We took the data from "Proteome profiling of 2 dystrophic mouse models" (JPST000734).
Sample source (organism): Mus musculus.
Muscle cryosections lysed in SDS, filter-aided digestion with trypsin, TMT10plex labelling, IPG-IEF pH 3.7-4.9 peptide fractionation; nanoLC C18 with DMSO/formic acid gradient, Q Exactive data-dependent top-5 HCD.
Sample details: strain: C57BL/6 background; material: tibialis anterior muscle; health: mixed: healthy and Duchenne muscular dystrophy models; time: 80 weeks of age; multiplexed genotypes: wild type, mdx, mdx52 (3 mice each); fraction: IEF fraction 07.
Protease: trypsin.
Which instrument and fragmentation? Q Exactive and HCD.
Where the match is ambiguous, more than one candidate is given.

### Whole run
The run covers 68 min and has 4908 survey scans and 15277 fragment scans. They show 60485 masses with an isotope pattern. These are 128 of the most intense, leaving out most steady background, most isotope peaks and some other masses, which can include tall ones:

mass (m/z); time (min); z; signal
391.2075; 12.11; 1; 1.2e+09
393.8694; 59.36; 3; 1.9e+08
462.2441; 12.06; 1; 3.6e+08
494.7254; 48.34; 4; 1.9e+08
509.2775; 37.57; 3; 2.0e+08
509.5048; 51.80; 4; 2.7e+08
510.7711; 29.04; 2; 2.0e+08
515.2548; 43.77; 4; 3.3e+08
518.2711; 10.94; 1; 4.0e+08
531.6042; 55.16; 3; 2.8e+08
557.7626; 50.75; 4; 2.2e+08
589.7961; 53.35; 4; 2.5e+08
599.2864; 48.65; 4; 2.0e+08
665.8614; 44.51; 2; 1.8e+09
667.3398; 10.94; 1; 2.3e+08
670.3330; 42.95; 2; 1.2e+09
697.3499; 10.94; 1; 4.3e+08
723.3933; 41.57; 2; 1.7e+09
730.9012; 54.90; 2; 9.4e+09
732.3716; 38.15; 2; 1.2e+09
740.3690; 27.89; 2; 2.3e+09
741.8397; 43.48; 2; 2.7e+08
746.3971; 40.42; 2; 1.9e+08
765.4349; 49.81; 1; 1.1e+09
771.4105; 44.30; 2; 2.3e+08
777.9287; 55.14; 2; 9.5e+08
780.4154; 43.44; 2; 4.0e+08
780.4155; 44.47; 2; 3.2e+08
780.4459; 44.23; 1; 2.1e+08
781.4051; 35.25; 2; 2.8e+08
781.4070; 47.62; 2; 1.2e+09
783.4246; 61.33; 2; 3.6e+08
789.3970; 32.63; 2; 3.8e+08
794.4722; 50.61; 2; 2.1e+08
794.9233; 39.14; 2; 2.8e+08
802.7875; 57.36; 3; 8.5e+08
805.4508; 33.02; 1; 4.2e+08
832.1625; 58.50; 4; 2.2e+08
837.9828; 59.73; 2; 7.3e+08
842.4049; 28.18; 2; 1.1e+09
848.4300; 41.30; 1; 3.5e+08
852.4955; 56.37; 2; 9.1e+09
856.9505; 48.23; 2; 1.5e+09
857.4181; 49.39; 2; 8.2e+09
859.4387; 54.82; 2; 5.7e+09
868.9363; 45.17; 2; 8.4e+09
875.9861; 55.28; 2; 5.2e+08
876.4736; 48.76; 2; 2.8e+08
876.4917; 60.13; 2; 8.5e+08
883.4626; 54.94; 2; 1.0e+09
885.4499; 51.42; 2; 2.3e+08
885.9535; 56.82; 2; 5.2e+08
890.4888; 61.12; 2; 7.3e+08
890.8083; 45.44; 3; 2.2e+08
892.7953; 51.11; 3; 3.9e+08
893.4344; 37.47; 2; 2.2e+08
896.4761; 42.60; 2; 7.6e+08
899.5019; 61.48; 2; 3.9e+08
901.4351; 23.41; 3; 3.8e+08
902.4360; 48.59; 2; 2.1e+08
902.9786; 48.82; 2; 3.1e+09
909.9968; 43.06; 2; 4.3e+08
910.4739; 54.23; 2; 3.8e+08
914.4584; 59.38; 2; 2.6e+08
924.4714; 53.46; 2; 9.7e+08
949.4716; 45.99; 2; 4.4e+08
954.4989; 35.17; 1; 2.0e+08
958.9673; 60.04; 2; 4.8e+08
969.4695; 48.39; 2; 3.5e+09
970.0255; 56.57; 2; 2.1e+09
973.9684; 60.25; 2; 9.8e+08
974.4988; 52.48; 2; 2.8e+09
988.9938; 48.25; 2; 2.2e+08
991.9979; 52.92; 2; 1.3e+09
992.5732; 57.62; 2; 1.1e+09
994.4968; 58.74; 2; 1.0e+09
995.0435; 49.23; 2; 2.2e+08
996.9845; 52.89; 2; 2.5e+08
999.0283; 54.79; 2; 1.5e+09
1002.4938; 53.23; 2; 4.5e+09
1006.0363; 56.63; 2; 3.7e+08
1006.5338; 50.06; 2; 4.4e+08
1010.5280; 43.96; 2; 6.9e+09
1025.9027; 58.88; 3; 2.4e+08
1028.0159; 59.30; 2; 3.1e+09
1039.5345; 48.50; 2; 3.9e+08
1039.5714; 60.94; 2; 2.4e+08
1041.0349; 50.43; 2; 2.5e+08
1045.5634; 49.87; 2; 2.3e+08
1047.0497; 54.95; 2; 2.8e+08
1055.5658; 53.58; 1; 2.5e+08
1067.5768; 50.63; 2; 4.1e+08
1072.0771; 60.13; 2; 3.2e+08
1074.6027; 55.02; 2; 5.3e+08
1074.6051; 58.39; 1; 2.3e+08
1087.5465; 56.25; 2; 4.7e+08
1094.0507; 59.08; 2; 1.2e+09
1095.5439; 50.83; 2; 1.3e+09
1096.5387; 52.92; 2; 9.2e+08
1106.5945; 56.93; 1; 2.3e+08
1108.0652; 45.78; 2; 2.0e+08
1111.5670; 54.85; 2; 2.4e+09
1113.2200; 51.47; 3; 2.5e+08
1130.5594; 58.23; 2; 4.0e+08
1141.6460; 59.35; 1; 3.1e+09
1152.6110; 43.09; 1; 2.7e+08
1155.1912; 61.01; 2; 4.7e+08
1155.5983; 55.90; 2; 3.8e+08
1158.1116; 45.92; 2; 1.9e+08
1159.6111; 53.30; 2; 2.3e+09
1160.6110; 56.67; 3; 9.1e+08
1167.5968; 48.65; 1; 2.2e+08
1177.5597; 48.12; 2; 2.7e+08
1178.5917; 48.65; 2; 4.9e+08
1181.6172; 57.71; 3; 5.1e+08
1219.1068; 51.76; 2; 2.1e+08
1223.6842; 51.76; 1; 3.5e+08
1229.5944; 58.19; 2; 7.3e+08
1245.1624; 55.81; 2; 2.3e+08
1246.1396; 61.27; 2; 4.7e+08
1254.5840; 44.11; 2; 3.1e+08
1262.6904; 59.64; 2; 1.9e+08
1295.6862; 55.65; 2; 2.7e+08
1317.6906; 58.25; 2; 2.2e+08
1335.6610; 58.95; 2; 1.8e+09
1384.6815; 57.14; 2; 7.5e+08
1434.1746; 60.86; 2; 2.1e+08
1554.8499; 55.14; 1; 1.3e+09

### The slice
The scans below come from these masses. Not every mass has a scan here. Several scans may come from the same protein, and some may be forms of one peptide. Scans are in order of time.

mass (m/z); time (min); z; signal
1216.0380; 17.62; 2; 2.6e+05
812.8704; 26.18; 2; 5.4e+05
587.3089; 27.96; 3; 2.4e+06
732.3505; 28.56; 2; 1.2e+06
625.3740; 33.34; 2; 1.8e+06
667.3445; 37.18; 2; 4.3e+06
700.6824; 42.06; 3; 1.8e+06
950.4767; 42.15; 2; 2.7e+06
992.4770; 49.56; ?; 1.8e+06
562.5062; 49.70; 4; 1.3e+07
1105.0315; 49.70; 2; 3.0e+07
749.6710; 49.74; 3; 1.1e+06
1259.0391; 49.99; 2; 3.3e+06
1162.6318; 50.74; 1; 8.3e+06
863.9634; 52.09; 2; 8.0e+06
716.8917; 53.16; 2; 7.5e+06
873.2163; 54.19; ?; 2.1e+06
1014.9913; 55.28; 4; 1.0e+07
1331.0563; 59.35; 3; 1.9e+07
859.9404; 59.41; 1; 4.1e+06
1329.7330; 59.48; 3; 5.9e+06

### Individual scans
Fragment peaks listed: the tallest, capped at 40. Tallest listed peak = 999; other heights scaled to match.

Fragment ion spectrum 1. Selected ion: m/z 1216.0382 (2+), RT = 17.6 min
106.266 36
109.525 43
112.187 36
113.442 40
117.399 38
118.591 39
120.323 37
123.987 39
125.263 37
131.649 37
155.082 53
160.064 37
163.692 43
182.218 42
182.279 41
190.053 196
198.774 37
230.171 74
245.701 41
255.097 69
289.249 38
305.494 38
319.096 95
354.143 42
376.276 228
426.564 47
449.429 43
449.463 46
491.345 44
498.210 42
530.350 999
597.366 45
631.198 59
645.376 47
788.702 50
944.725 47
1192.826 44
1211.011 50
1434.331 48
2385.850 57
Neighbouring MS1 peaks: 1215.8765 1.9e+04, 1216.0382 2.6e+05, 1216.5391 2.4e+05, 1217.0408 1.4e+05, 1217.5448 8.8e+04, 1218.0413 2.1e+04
Likeliest peptide: [Acetyl]-M[Oxidation]EANGSPGTSGSANDSQHDPGK[TMT6plex]
Estimated probability: 60%
Runners-up: anything else 40%
Protein: RNA-binding protein Musashi homolog 2 (Msi2, Q920Q6), if the peptide is right
Fragment assignments:
* 155.082 = internal-PG
* 190.053 = b1
* 230.171 = cleaved tag
* 255.097 = b2-CH4SO
* 319.096 = b2
* 376.276 = y1
* 530.350 = y3
* 631.198 = b6-NH3
* 645.376 = y4

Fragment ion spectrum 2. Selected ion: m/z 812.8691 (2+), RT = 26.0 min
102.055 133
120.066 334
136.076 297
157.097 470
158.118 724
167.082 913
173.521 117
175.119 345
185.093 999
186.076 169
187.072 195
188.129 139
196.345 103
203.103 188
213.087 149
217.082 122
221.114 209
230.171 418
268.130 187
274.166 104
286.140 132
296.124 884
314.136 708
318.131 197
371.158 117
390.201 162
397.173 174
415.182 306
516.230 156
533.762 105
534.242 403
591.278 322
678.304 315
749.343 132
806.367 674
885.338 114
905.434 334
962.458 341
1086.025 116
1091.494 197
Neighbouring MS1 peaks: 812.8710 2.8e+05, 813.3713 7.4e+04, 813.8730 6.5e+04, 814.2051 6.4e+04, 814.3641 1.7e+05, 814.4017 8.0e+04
Likeliest peptide: [TMT6plex]-C[Carbamidomethyl]SNSAGVGEPSETT
Estimated probability: 99%
Runners-up: none close
Protein: Myomesin-1 (Myom1, Q62234)
Fragment assignments:
* 102.055 = y1-H2O
* 120.066 = y1
* 203.103 = y2-H2O
* 221.114 = y2
* 230.171 = cleaved tag
* 268.130 = internal-VGE-H2O
* 286.140 = internal-VGE
* 296.124 = internal-EPS-H2O
* 314.136 = internal-EPS
* 318.131 = internal-SET
* 371.158 = internal-GEPS
* 390.201 = b1
* 415.182 = internal-PSET
* 516.230 = y5-H2O
* 534.242 = y5
* 591.278 = b3
* 678.304 = b4
* 749.343 = b5
* 806.367 = b6
* 905.434 = b7
* 962.458 = b8
* 1091.494 = b9

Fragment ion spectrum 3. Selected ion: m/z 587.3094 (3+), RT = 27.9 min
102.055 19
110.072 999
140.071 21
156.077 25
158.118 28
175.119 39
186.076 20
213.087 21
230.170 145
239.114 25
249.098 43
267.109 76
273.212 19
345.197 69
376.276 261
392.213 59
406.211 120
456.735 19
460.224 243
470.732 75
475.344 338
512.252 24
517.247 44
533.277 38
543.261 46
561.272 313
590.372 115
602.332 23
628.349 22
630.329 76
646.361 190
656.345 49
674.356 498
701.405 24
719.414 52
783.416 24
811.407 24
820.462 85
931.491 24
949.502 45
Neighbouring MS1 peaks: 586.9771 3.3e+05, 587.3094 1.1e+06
Likeliest peptide: [TMT6plex]-DDTLHETEDVK[TMT6plex]
Estimated probability: 99%
Runners-up: none close
Protein: Cytochrome b-c1 complex subunit 7 (Uqcrb, Q9D855)
Fragment assignments:
* 102.055 = immonium E
* 110.072 = immonium H
* 230.170 = cleaved tag
* 239.114 = internal-HE-CO
* 249.098 = internal-HE-H2O
* 267.109 = internal-HE
* 345.197 = b1
* 376.276 = y1
* 406.211 = b5(2+)
* 460.224 = b2
* 470.732 = b6(2+)
* 475.344 = y2
* 512.252 = b7-H2O(2+)
* 533.277 = a3
* 543.261 = b3-H2O
* 561.272 = b3
* 590.372 = y3
* 646.361 = a4
* 656.345 = b4-H2O
* 674.356 = b4
* 701.405 = y4-H2O
* 719.414 = y4
* 783.416 = a5
* 811.407 = b5
* 820.462 = y5
* 931.491 = y6-H2O
* 949.502 = y6

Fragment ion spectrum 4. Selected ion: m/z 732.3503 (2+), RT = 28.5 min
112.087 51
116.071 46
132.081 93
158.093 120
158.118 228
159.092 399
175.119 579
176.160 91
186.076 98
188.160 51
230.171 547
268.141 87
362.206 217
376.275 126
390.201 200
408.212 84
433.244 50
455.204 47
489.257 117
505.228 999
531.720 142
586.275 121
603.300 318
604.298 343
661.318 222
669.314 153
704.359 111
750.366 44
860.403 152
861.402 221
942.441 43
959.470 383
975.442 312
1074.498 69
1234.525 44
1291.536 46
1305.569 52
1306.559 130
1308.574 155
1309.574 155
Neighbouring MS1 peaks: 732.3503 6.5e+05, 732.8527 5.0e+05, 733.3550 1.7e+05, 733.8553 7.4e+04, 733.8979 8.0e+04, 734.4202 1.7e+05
Likeliest peptide: [TMT6plex]-C[Carbamidomethyl]DVGAENWQR
Estimated probability: 99%
Runners-up: none close
Protein: Myomesin-1 (Myom1, Q62234)
Fragment assignments:
* 112.087 = immonium R-NH3
* 158.093 = y1-NH3
* 159.092 = immonium W
* 175.119 = y1
* 230.171 = cleaved tag
* 362.206 = a1
* 390.201 = b1
* 489.257 = y3
* 505.228 = b2
* 603.300 = y4
* 604.298 = b3
* 661.318 = b4
* 860.403 = y7
* 861.402 = b6
* 942.441 = y8-NH3
* 959.470 = y8
* 975.442 = b7
* 1074.498 = y9

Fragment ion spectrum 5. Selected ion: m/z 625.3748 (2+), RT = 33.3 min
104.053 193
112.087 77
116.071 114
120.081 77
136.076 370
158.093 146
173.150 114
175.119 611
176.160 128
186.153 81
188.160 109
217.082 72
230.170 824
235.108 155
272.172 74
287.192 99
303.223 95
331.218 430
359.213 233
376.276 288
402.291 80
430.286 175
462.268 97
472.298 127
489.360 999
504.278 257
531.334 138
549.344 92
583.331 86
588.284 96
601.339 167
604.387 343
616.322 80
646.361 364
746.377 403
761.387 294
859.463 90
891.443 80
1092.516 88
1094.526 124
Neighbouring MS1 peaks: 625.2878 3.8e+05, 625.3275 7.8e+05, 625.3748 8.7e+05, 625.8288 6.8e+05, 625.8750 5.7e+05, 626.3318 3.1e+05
Likeliest peptide: [TMT6plex]-LSTDDLK[TMT6plex]
Estimated probability: 98%
Runners-up: none close
Protein: Sodium channel regulatory subunit beta-2 (Scn2b, Q56A07)
Fragment assignments:
* 230.170 = cleaved tag
* 376.276 = y1
* 402.291 = a2
* 430.286 = b2
* 489.360 = y2
* 531.334 = b3
* 604.387 = y3
* 646.361 = b4
* 761.387 = b5

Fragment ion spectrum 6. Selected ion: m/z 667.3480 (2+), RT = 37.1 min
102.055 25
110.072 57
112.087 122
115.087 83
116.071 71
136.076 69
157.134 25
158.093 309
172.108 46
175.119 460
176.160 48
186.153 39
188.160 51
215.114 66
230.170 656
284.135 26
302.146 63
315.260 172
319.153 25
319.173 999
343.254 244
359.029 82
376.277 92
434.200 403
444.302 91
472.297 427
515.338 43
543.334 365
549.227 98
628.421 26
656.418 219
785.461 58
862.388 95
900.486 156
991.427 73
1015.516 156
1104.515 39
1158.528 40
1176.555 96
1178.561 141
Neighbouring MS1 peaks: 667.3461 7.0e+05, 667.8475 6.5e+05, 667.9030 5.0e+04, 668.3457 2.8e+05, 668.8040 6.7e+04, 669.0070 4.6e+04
Likeliest peptide: [TMT6plex]-LEAIEDDSGR
Estimated probability: 90%
Runners-up: none close
Protein: Ubiquitin carboxyl-terminal hydrolase 14 (Usp14, Q9JMA1)
Fragment assignments:
* 102.055 = immonium E
* 112.087 = immonium R-NH3
* 158.093 = y1-NH3
* 175.119 = y1
* 215.114 = y2-NH3
* 230.170 = cleaved tag
* 302.146 = y3-NH3
* 315.260 = a1
* 319.173 = y3
* 343.254 = b1
* 434.200 = y4
* 444.302 = a2
* 472.297 = b2
* 515.338 = a3
* 543.334 = b3
* 549.227 = y5
* 628.421 = a4
* 656.418 = b4
* 785.461 = b5
* 862.388 = y8
* 900.486 = b6
* 991.427 = y9
* 1015.516 = b7

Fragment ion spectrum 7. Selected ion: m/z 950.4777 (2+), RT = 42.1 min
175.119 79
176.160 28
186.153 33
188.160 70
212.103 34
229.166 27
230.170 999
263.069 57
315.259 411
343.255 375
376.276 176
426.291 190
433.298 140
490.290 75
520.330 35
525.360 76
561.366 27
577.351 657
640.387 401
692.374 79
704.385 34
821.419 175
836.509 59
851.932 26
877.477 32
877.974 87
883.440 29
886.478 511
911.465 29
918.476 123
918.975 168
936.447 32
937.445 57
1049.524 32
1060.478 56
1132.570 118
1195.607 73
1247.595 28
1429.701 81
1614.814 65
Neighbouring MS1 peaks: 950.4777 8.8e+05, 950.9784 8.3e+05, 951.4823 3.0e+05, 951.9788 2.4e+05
Likeliest peptide: [TMT6plex]-IM[Oxidation]VDM[Oxidation]LDEDGSGK[TMT6plex]
Estimated probability: 99%
Runners-up: none close
Protein: Calpain-2 catalytic subunit (Capn2, O08529)
Fragment assignments:
* 230.170 = cleaved tag
* 315.259 = a1
* 343.255 = b1
* 376.276 = y1
* 426.291 = b2-CH4SO
* 433.298 = y2
* 490.290 = b2
* 520.330 = y3
* 525.360 = b3-CH4SO
* 561.366 = a3
* 577.351 = y4
* 640.387 = b4-CH4SO
* 692.374 = y5
* 704.385 = b4
* 821.419 = y6
* 918.476 = p-CH4SO(2+)
* 918.975 = p-CH4SO(2+) iso1
* 936.447 = y7
* 1049.524 = y8
* 1132.570 = y9-CH4SO
* 1247.595 = y10-CH4SO

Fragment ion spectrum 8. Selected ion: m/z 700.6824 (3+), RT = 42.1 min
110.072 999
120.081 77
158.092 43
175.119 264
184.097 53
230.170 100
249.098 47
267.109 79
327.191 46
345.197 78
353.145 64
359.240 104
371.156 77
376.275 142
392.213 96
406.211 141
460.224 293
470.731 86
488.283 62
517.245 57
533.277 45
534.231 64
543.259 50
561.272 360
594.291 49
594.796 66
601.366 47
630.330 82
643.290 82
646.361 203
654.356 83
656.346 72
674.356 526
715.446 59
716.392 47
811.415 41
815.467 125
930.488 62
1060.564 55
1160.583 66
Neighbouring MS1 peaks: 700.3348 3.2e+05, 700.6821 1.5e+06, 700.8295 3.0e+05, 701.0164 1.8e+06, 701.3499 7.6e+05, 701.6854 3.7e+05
Relative to scan 3, this peptide measures about 340.12 Da heavier. Recurring here: that scan's b1, b2, b3, b4, b5, b5(2+) and b6(2+). Shifted by that mass: that scan's y1 to 716.392 (y5 here), y2 to 815.467 (y6 here), y3 to 930.488 (y7 here), y5 to 1160.583 (y9 here).
Likeliest peptide: [TMT6plex]-DDTLHETEDVK[Succinyl]EAIR
Estimated probability: 90%
Runners-up: none close
Protein: Cytochrome b-c1 complex subunit 7 (Uqcrb, Q9D855)
Fragment assignments:
* 110.072 = immonium H
* 158.092 = y1-NH3
* 175.119 = y1
* 230.170 = cleaved tag
* 249.098 = internal-HE-H2O
* 267.109 = internal-HE
* 345.197 = b1
* 359.240 = y3
* 406.211 = b5(2+)
* 460.224 = b2
* 470.731 = b6(2+)
* 488.283 = y4
* 533.277 = a3
* 543.259 = b3-H2O
* 561.272 = b3
* 643.290 = b9(2+)
* 646.361 = a4
* 656.346 = b4-H2O
* 674.356 = b4
* 716.392 = y5
* 811.415 = b5
* 815.467 = y6
* 930.488 = y7
* 1160.583 = y9

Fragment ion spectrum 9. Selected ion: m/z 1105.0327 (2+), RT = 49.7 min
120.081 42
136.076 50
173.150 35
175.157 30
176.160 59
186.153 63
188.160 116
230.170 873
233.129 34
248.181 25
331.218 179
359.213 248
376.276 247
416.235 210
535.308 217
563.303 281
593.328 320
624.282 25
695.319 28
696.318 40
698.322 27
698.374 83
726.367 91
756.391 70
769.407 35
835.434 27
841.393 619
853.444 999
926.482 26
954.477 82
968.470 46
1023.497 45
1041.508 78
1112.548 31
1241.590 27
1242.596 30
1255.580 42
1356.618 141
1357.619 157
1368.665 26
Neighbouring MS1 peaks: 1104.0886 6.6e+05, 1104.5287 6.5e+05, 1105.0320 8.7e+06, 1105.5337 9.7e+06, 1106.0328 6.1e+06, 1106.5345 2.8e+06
Likeliest peptide: [TMT6plex]-EGFYDLSAEDPYGC[Carbamidomethyl]K[TMT6plex]
Estimated probability: 99%
Runners-up: none close
Protein: Laminin subunit beta-1 (Lamb1, P02469)
Fragment assignments:
* 120.081 = immonium F
* 136.076 = immonium Y
* 230.170 = cleaved tag
* 331.218 = a1
* 359.213 = b1
* 376.276 = y1
* 416.235 = b2
* 535.308 = a3
* 563.303 = b3
* 593.328 = y3
* 698.374 = a4
* 726.367 = b4
* 756.391 = y4
* 841.393 = b5
* 853.444 = y5
* 926.482 = a6
* 954.477 = b6
* 968.470 = y6
* 1023.497 = b7-H2O
* 1041.508 = b7
* 1112.548 = b8
* 1241.590 = b9
* 1242.596 = b9 iso1
* 1255.580 = y9
* 1356.618 = b10
* 1357.619 = b10 iso1
* 1368.665 = y10

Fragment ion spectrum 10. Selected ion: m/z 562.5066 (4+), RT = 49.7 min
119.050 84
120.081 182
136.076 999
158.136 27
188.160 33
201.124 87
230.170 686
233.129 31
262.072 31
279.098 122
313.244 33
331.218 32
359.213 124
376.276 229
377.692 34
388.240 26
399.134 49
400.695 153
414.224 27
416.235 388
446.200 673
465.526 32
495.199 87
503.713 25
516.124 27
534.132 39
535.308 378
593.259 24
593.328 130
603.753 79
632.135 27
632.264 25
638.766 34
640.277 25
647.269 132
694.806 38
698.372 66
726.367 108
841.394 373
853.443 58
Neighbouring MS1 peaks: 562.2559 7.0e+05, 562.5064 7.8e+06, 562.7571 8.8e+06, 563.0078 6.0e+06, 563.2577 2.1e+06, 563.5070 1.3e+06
Against scan 9, the neutral mass is about 37.95 Da heavier. Recurring here: scan 9's b1, b2, b4, b5, y1, y3 and y5.
Likeliest peptide: [TMT6plex]-EGFYDLSAEDPYGC[Carbamidomethyl]K[TMT6plex] and a calcium ion in place of two protons (+37.947 Da), position not fixed by the fragments
Estimated probability: 90%
Runners-up: none close
Protein: Laminin subunit beta-1 (Lamb1, P02469)
Fragment assignments:
* 120.081 = immonium F
* 136.076 = immonium Y
* 201.124 = internal-LS
* 230.170 = cleaved tag
* 279.098 = internal-YD
* 331.218 = a1
* 359.213 = b1
* 376.276 = y1
* 388.240 = a2
* 416.235 = b2
* 495.199 = y6-NH3(2+)
* 503.713 = y6(2+)
* 535.308 = a3
* 593.328 = y3
* 603.753 = y8(2+)
* 647.269 = y9(2+)
* 694.806 = y10-H2O(2+)
* 698.372 = a4
* 726.367 = b4
* 841.394 = b5
* 853.443 = y5

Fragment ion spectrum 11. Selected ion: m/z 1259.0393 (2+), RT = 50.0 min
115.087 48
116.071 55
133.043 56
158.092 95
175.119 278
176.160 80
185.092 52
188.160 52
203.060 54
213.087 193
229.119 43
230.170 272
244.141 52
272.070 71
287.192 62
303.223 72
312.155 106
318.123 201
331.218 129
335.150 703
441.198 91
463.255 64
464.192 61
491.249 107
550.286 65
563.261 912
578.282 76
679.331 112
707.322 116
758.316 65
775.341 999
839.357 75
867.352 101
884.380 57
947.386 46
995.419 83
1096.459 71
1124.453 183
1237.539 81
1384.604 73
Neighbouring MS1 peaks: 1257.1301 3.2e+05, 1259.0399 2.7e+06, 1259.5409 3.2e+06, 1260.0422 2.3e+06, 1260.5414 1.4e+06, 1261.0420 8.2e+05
Likeliest peptide: [TMT6plex]-TC[Carbamidomethyl]SEC[Carbamidomethyl]QELFWGDPDVEC[Carbamidomethyl]R
Estimated probability: 99%
Runners-up: none close
Protein: Laminin subunit beta-1 (Lamb1, P02469)
Fragment assignments:
* 133.043 = immonium C(cam)
* 158.092 = y1-NH3
* 175.119 = y1
* 185.092 = internal-DP-CO
* 213.087 = internal-DP
* 229.119 = internal-VE
* 230.170 = cleaved tag
* 303.223 = a1
* 312.155 = internal-PDV
* 318.123 = y2-NH3
* 331.218 = b1
* 335.150 = y2
* 441.198 = internal-PDVE
* 463.255 = a2
* 464.192 = y3
* 491.249 = b2
* 550.286 = a3
* 563.261 = y4
* 578.282 = b3
* 679.331 = a4
* 707.322 = b4
* 758.316 = y6-NH3
* 775.341 = y6
* 839.357 = a5
* 867.352 = b5
* 947.386 = y8
* 995.419 = b6
* 1096.459 = a7
* 1124.453 = b7
* 1237.539 = b8
* 1384.604 = b9

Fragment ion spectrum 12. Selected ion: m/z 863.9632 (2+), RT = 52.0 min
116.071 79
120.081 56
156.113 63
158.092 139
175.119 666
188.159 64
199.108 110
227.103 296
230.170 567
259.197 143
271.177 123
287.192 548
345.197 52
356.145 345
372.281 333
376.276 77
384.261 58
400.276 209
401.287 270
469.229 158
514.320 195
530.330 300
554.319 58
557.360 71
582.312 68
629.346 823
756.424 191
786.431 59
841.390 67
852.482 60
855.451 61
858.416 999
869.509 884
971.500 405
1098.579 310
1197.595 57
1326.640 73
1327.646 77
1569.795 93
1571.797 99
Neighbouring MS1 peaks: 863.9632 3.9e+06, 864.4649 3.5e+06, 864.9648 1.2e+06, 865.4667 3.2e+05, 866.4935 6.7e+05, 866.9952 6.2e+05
Likeliest peptide: [TMT6plex]-GINDGGDLPEELLR
Estimated probability: 99%
Runners-up: none close
Protein: Cytohesin-1 (Cyth1, Q9QX11)
Fragment assignments:
* 158.092 = y1-NH3
* 175.119 = y1
* 199.108 = internal-PE-CO
* 227.103 = internal-PE
* 230.170 = cleaved tag
* 259.197 = a1
* 271.177 = y2-NH3
* 287.192 = b1
* 356.145 = internal-PEE
* 372.281 = a2
* 384.261 = y3-NH3
* 400.276 = b2
* 401.287 = y3
* 469.229 = internal-LPEE
* 514.320 = b3
* 530.330 = y4
* 582.312 = internal-PEELL
* 629.346 = b4
* 756.424 = y6
* 841.390 = b7-NH3
* 852.482 = y7-NH3
* 855.451 = p-NH3(2+)
* 858.416 = b7
* 869.509 = y7
* 971.500 = b8
* 1098.579 = y10
* 1197.595 = b10
* 1326.640 = b11
* 1327.646 = y12

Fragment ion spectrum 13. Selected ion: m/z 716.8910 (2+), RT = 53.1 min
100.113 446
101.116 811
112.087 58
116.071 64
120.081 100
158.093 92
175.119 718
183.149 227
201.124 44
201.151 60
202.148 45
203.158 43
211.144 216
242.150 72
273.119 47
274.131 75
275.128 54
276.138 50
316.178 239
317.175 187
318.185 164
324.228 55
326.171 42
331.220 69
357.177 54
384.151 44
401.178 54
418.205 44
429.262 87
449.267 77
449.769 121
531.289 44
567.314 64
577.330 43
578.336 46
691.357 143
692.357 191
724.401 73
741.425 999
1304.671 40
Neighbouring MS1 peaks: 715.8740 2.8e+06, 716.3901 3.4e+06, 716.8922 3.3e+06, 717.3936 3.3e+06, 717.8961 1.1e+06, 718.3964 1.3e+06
Likeliest peptide: unknown

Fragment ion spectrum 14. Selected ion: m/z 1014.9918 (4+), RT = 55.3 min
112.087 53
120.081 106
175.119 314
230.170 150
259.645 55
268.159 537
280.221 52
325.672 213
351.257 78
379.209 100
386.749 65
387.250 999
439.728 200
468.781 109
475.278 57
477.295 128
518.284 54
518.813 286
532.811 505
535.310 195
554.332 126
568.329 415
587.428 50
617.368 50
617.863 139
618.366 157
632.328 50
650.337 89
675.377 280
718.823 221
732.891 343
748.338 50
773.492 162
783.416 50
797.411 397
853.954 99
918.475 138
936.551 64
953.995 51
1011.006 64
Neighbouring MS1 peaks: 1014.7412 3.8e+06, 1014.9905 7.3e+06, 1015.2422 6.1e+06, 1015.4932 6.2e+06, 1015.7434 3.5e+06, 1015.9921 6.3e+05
Likeliest peptide: [TMT6plex]-K[TMT6plex]ADYQAVDDEIEANIEEIDANEEDIDDGFRR at M+1
Estimated probability: 90%
Runners-up: none close
Protein: Calpain-2 catalytic subunit (Capn2, O08529)
Fragment assignments:
* 112.087 = immonium R-NH3
* 120.081 = immonium F
* 175.119 = y1
* 230.170 = cleaved tag
* 259.645 = y4-NH3(2+)
* 268.159 = y4(2+)
* 325.672 = y5(2+)
* 387.250 = b3(2+)
* 439.728 = y7(2+)
* 468.781 = b4(2+)
* 518.284 = y4-NH3
* 532.811 = b5(2+)
* 535.310 = y4
* 568.329 = b6(2+)
* 587.428 = b1
* 617.863 = b7(2+)
* 618.366 = b7(2+) iso1
* 632.328 = y5-H2O
* 650.337 = y5
* 675.377 = b8(2+)
* 718.823 = y12(2+)
* 732.891 = b9(2+)
* 748.338 = y6-NH3
* 773.492 = b3
* 797.411 = b10(2+)
* 853.954 = b11(2+)
* 918.475 = b12(2+)
* 936.551 = b4
* 953.995 = b13(2+)
* 1011.006 = b14(2+)

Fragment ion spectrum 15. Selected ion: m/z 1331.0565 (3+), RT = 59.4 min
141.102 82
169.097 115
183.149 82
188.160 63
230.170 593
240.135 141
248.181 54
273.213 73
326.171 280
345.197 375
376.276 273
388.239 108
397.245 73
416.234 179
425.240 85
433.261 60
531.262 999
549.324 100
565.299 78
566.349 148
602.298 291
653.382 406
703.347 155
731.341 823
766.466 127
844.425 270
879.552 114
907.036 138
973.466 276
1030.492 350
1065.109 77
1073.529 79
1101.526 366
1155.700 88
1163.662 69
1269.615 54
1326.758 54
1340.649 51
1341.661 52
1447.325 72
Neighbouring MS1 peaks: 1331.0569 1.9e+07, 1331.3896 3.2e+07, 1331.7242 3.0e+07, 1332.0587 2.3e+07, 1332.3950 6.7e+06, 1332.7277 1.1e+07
Likeliest peptide: [TMT6plex]-DADAEIEGAPAAPLDVVSLDANK[TMT6plex]DYIIISW[Trp->Kynurenin]K[TMT6plex]
Estimated probability: 90%
Runners-up: none close
Protein: Myomesin-1 (Myom1, Q62234)
Fragment assignments:
* 141.102 = internal-AP-CO
* 169.097 = internal-AP
* 230.170 = cleaved tag
* 240.135 = internal-APA
* 326.171 = internal-PLD
* 345.197 = b1
* 376.276 = y1
* 388.239 = a2
* 416.234 = b2
* 425.240 = internal-PLDV
* 531.262 = b3
* 549.324 = y2-NH3
* 565.299 = internal-PAAPLD
* 566.349 = y2
* 602.298 = b4
* 653.382 = y3
* 703.347 = a5
* 731.341 = b5
* 766.466 = y4
* 844.425 = b6
* 879.552 = y5
* 907.036 = y11(2+)
* 973.466 = b7
* 1030.492 = b8
* 1073.529 = a9
* 1101.526 = b9
* 1155.700 = y7
* 1269.615 = b11
* 1340.649 = b12
* 1341.661 = b12 iso1

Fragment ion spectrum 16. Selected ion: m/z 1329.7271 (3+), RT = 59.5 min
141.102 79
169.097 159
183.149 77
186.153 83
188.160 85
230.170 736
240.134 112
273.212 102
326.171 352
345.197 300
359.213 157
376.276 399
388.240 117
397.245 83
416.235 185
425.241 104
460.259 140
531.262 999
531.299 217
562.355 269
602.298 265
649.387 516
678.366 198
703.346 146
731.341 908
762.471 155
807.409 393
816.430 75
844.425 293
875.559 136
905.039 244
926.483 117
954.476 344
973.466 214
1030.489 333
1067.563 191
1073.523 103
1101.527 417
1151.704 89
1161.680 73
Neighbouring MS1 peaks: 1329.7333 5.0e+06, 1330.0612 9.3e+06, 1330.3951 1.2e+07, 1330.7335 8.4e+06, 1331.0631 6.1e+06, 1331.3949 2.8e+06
Against scan 15, this peptide measures about 3.99 Da lighter. Recurring here: scan 15's b3, b4, b5, b6, b7, b8, b9 and y1. Shifted by that mass: that scan's y2 to 562.355, y3 to 649.387, y4 to 762.471, y5 to 875.559, y7 to 1151.704.
Likeliest peptide: [TMT6plex]-DADAEIEGAPAAPLDVVSLDANK[TMT6plex]DYIIISWK[TMT6plex]
Estimated probability: 99%
Runners-up: none close
Protein: Myomesin-1 (Myom1, Q62234)
Fragment assignments:
* 141.102 = internal-AP-CO
* 169.097 = internal-AP
* 230.170 = cleaved tag
* 240.134 = internal-APA
* 326.171 = internal-PLD
* 345.197 = b1
* 376.276 = y1
* 388.240 = a2
* 416.235 = b2
* 425.241 = internal-PLDV
* 531.262 = b3
* 562.355 = y2
* 602.298 = b4
* 649.387 = y3
* 703.346 = a5
* 731.341 = b5
* 762.471 = y4
* 816.430 = a6
* 844.425 = b6
* 875.559 = y5
* 905.039 = y11(2+)
* 973.466 = b7
* 1030.489 = b8
* 1101.527 = b9
* 1151.704 = y7
* 1161.680 = y16(2+)

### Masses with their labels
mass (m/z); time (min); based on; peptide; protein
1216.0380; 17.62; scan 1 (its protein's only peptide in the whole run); [Acetyl]-M[Oxidation]EANGSPGTSGSANDSQHDPGK[TMT6plex] (uncertain); Msi2, if the peptide is right (rests on one peptide)
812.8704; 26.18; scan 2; [TMT6plex]-C[Carbamidomethyl]SNSAGVGEPSETT; Myom1
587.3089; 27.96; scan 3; [TMT6plex]-DDTLHETEDVK[TMT6plex]; Uqcrb
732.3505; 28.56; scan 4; [TMT6plex]-C[Carbamidomethyl]DVGAENWQR; Myom1
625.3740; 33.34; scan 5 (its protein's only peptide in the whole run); [TMT6plex]-LSTDDLK[TMT6plex]; Scn2b (rests on one peptide)
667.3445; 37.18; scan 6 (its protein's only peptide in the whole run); [TMT6plex]-LEAIEDDSGR; Usp14 (rests on one peptide)
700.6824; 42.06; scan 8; [TMT6plex]-DDTLHETEDVK[Succinyl]EAIR; Uqcrb
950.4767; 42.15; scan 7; [TMT6plex]-IM[Oxidation]VDM[Oxidation]LDEDGSGK[TMT6plex]; Capn2
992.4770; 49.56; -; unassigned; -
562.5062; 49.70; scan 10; [TMT6plex]-EGFYDLSAEDPYGC[Carbamidomethyl]K[TMT6plex] + a calcium ion in place of two protons (+37.947 Da) (site open); Lamb1
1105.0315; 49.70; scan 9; [TMT6plex]-EGFYDLSAEDPYGC[Carbamidomethyl]K[TMT6plex]; Lamb1
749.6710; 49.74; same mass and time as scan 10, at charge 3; [TMT6plex]-EGFYDLSAEDPYGC[Carbamidomethyl]K[TMT6plex] + a calcium ion in place of two protons (+37.947 Da) (site open); Lamb1
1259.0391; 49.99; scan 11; [TMT6plex]-TC[Carbamidomethyl]SEC[Carbamidomethyl]QELFWGDPDVEC[Carbamidomethyl]R; Lamb1
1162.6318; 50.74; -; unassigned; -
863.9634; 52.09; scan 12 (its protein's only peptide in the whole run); [TMT6plex]-GINDGGDLPEELLR; Cyth1 (rests on one peptide)
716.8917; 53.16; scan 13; unassigned; -
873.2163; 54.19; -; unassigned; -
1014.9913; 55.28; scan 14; [TMT6plex]-K[TMT6plex]ADYQAVDDEIEANIEEIDANEEDIDDGFRR at M+1; Capn2
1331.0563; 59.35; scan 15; [TMT6plex]-DADAEIEGAPAAPLDVVSLDANK[TMT6plex]DYIIISW[Trp->Kynurenin]K[TMT6plex]; Myom1
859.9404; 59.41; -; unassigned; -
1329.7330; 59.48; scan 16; [TMT6plex]-DADAEIEGAPAAPLDVVSLDANK[TMT6plex]DYIIISWK[TMT6plex]; Myom1

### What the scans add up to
- Scans 2, 4, 15 and 16: 3 peptides of Myomesin-1 (Myom1, Q62234). These scans cover residues 481-511, 656-665 and 694-707 of its 1667 residues.
- Scans 3 and 8: 2 peptides of Cytochrome b-c1 complex subunit 7 (Uqcrb, Q9D855). These scans cover residues 35-49 of its 111 residues.
- Scans 7 and 14: 2 peptides of Calpain-2 catalytic subunit (Capn2, O08529). These scans cover residues 506-536 and 579-591 of its 700 residues.
- Scans 9, 10 and 11: 2 peptides of Laminin subunit beta-1 (Lamb1, P02469). These scans cover residues 442-456 and 1113-1130 of its 1786 residues.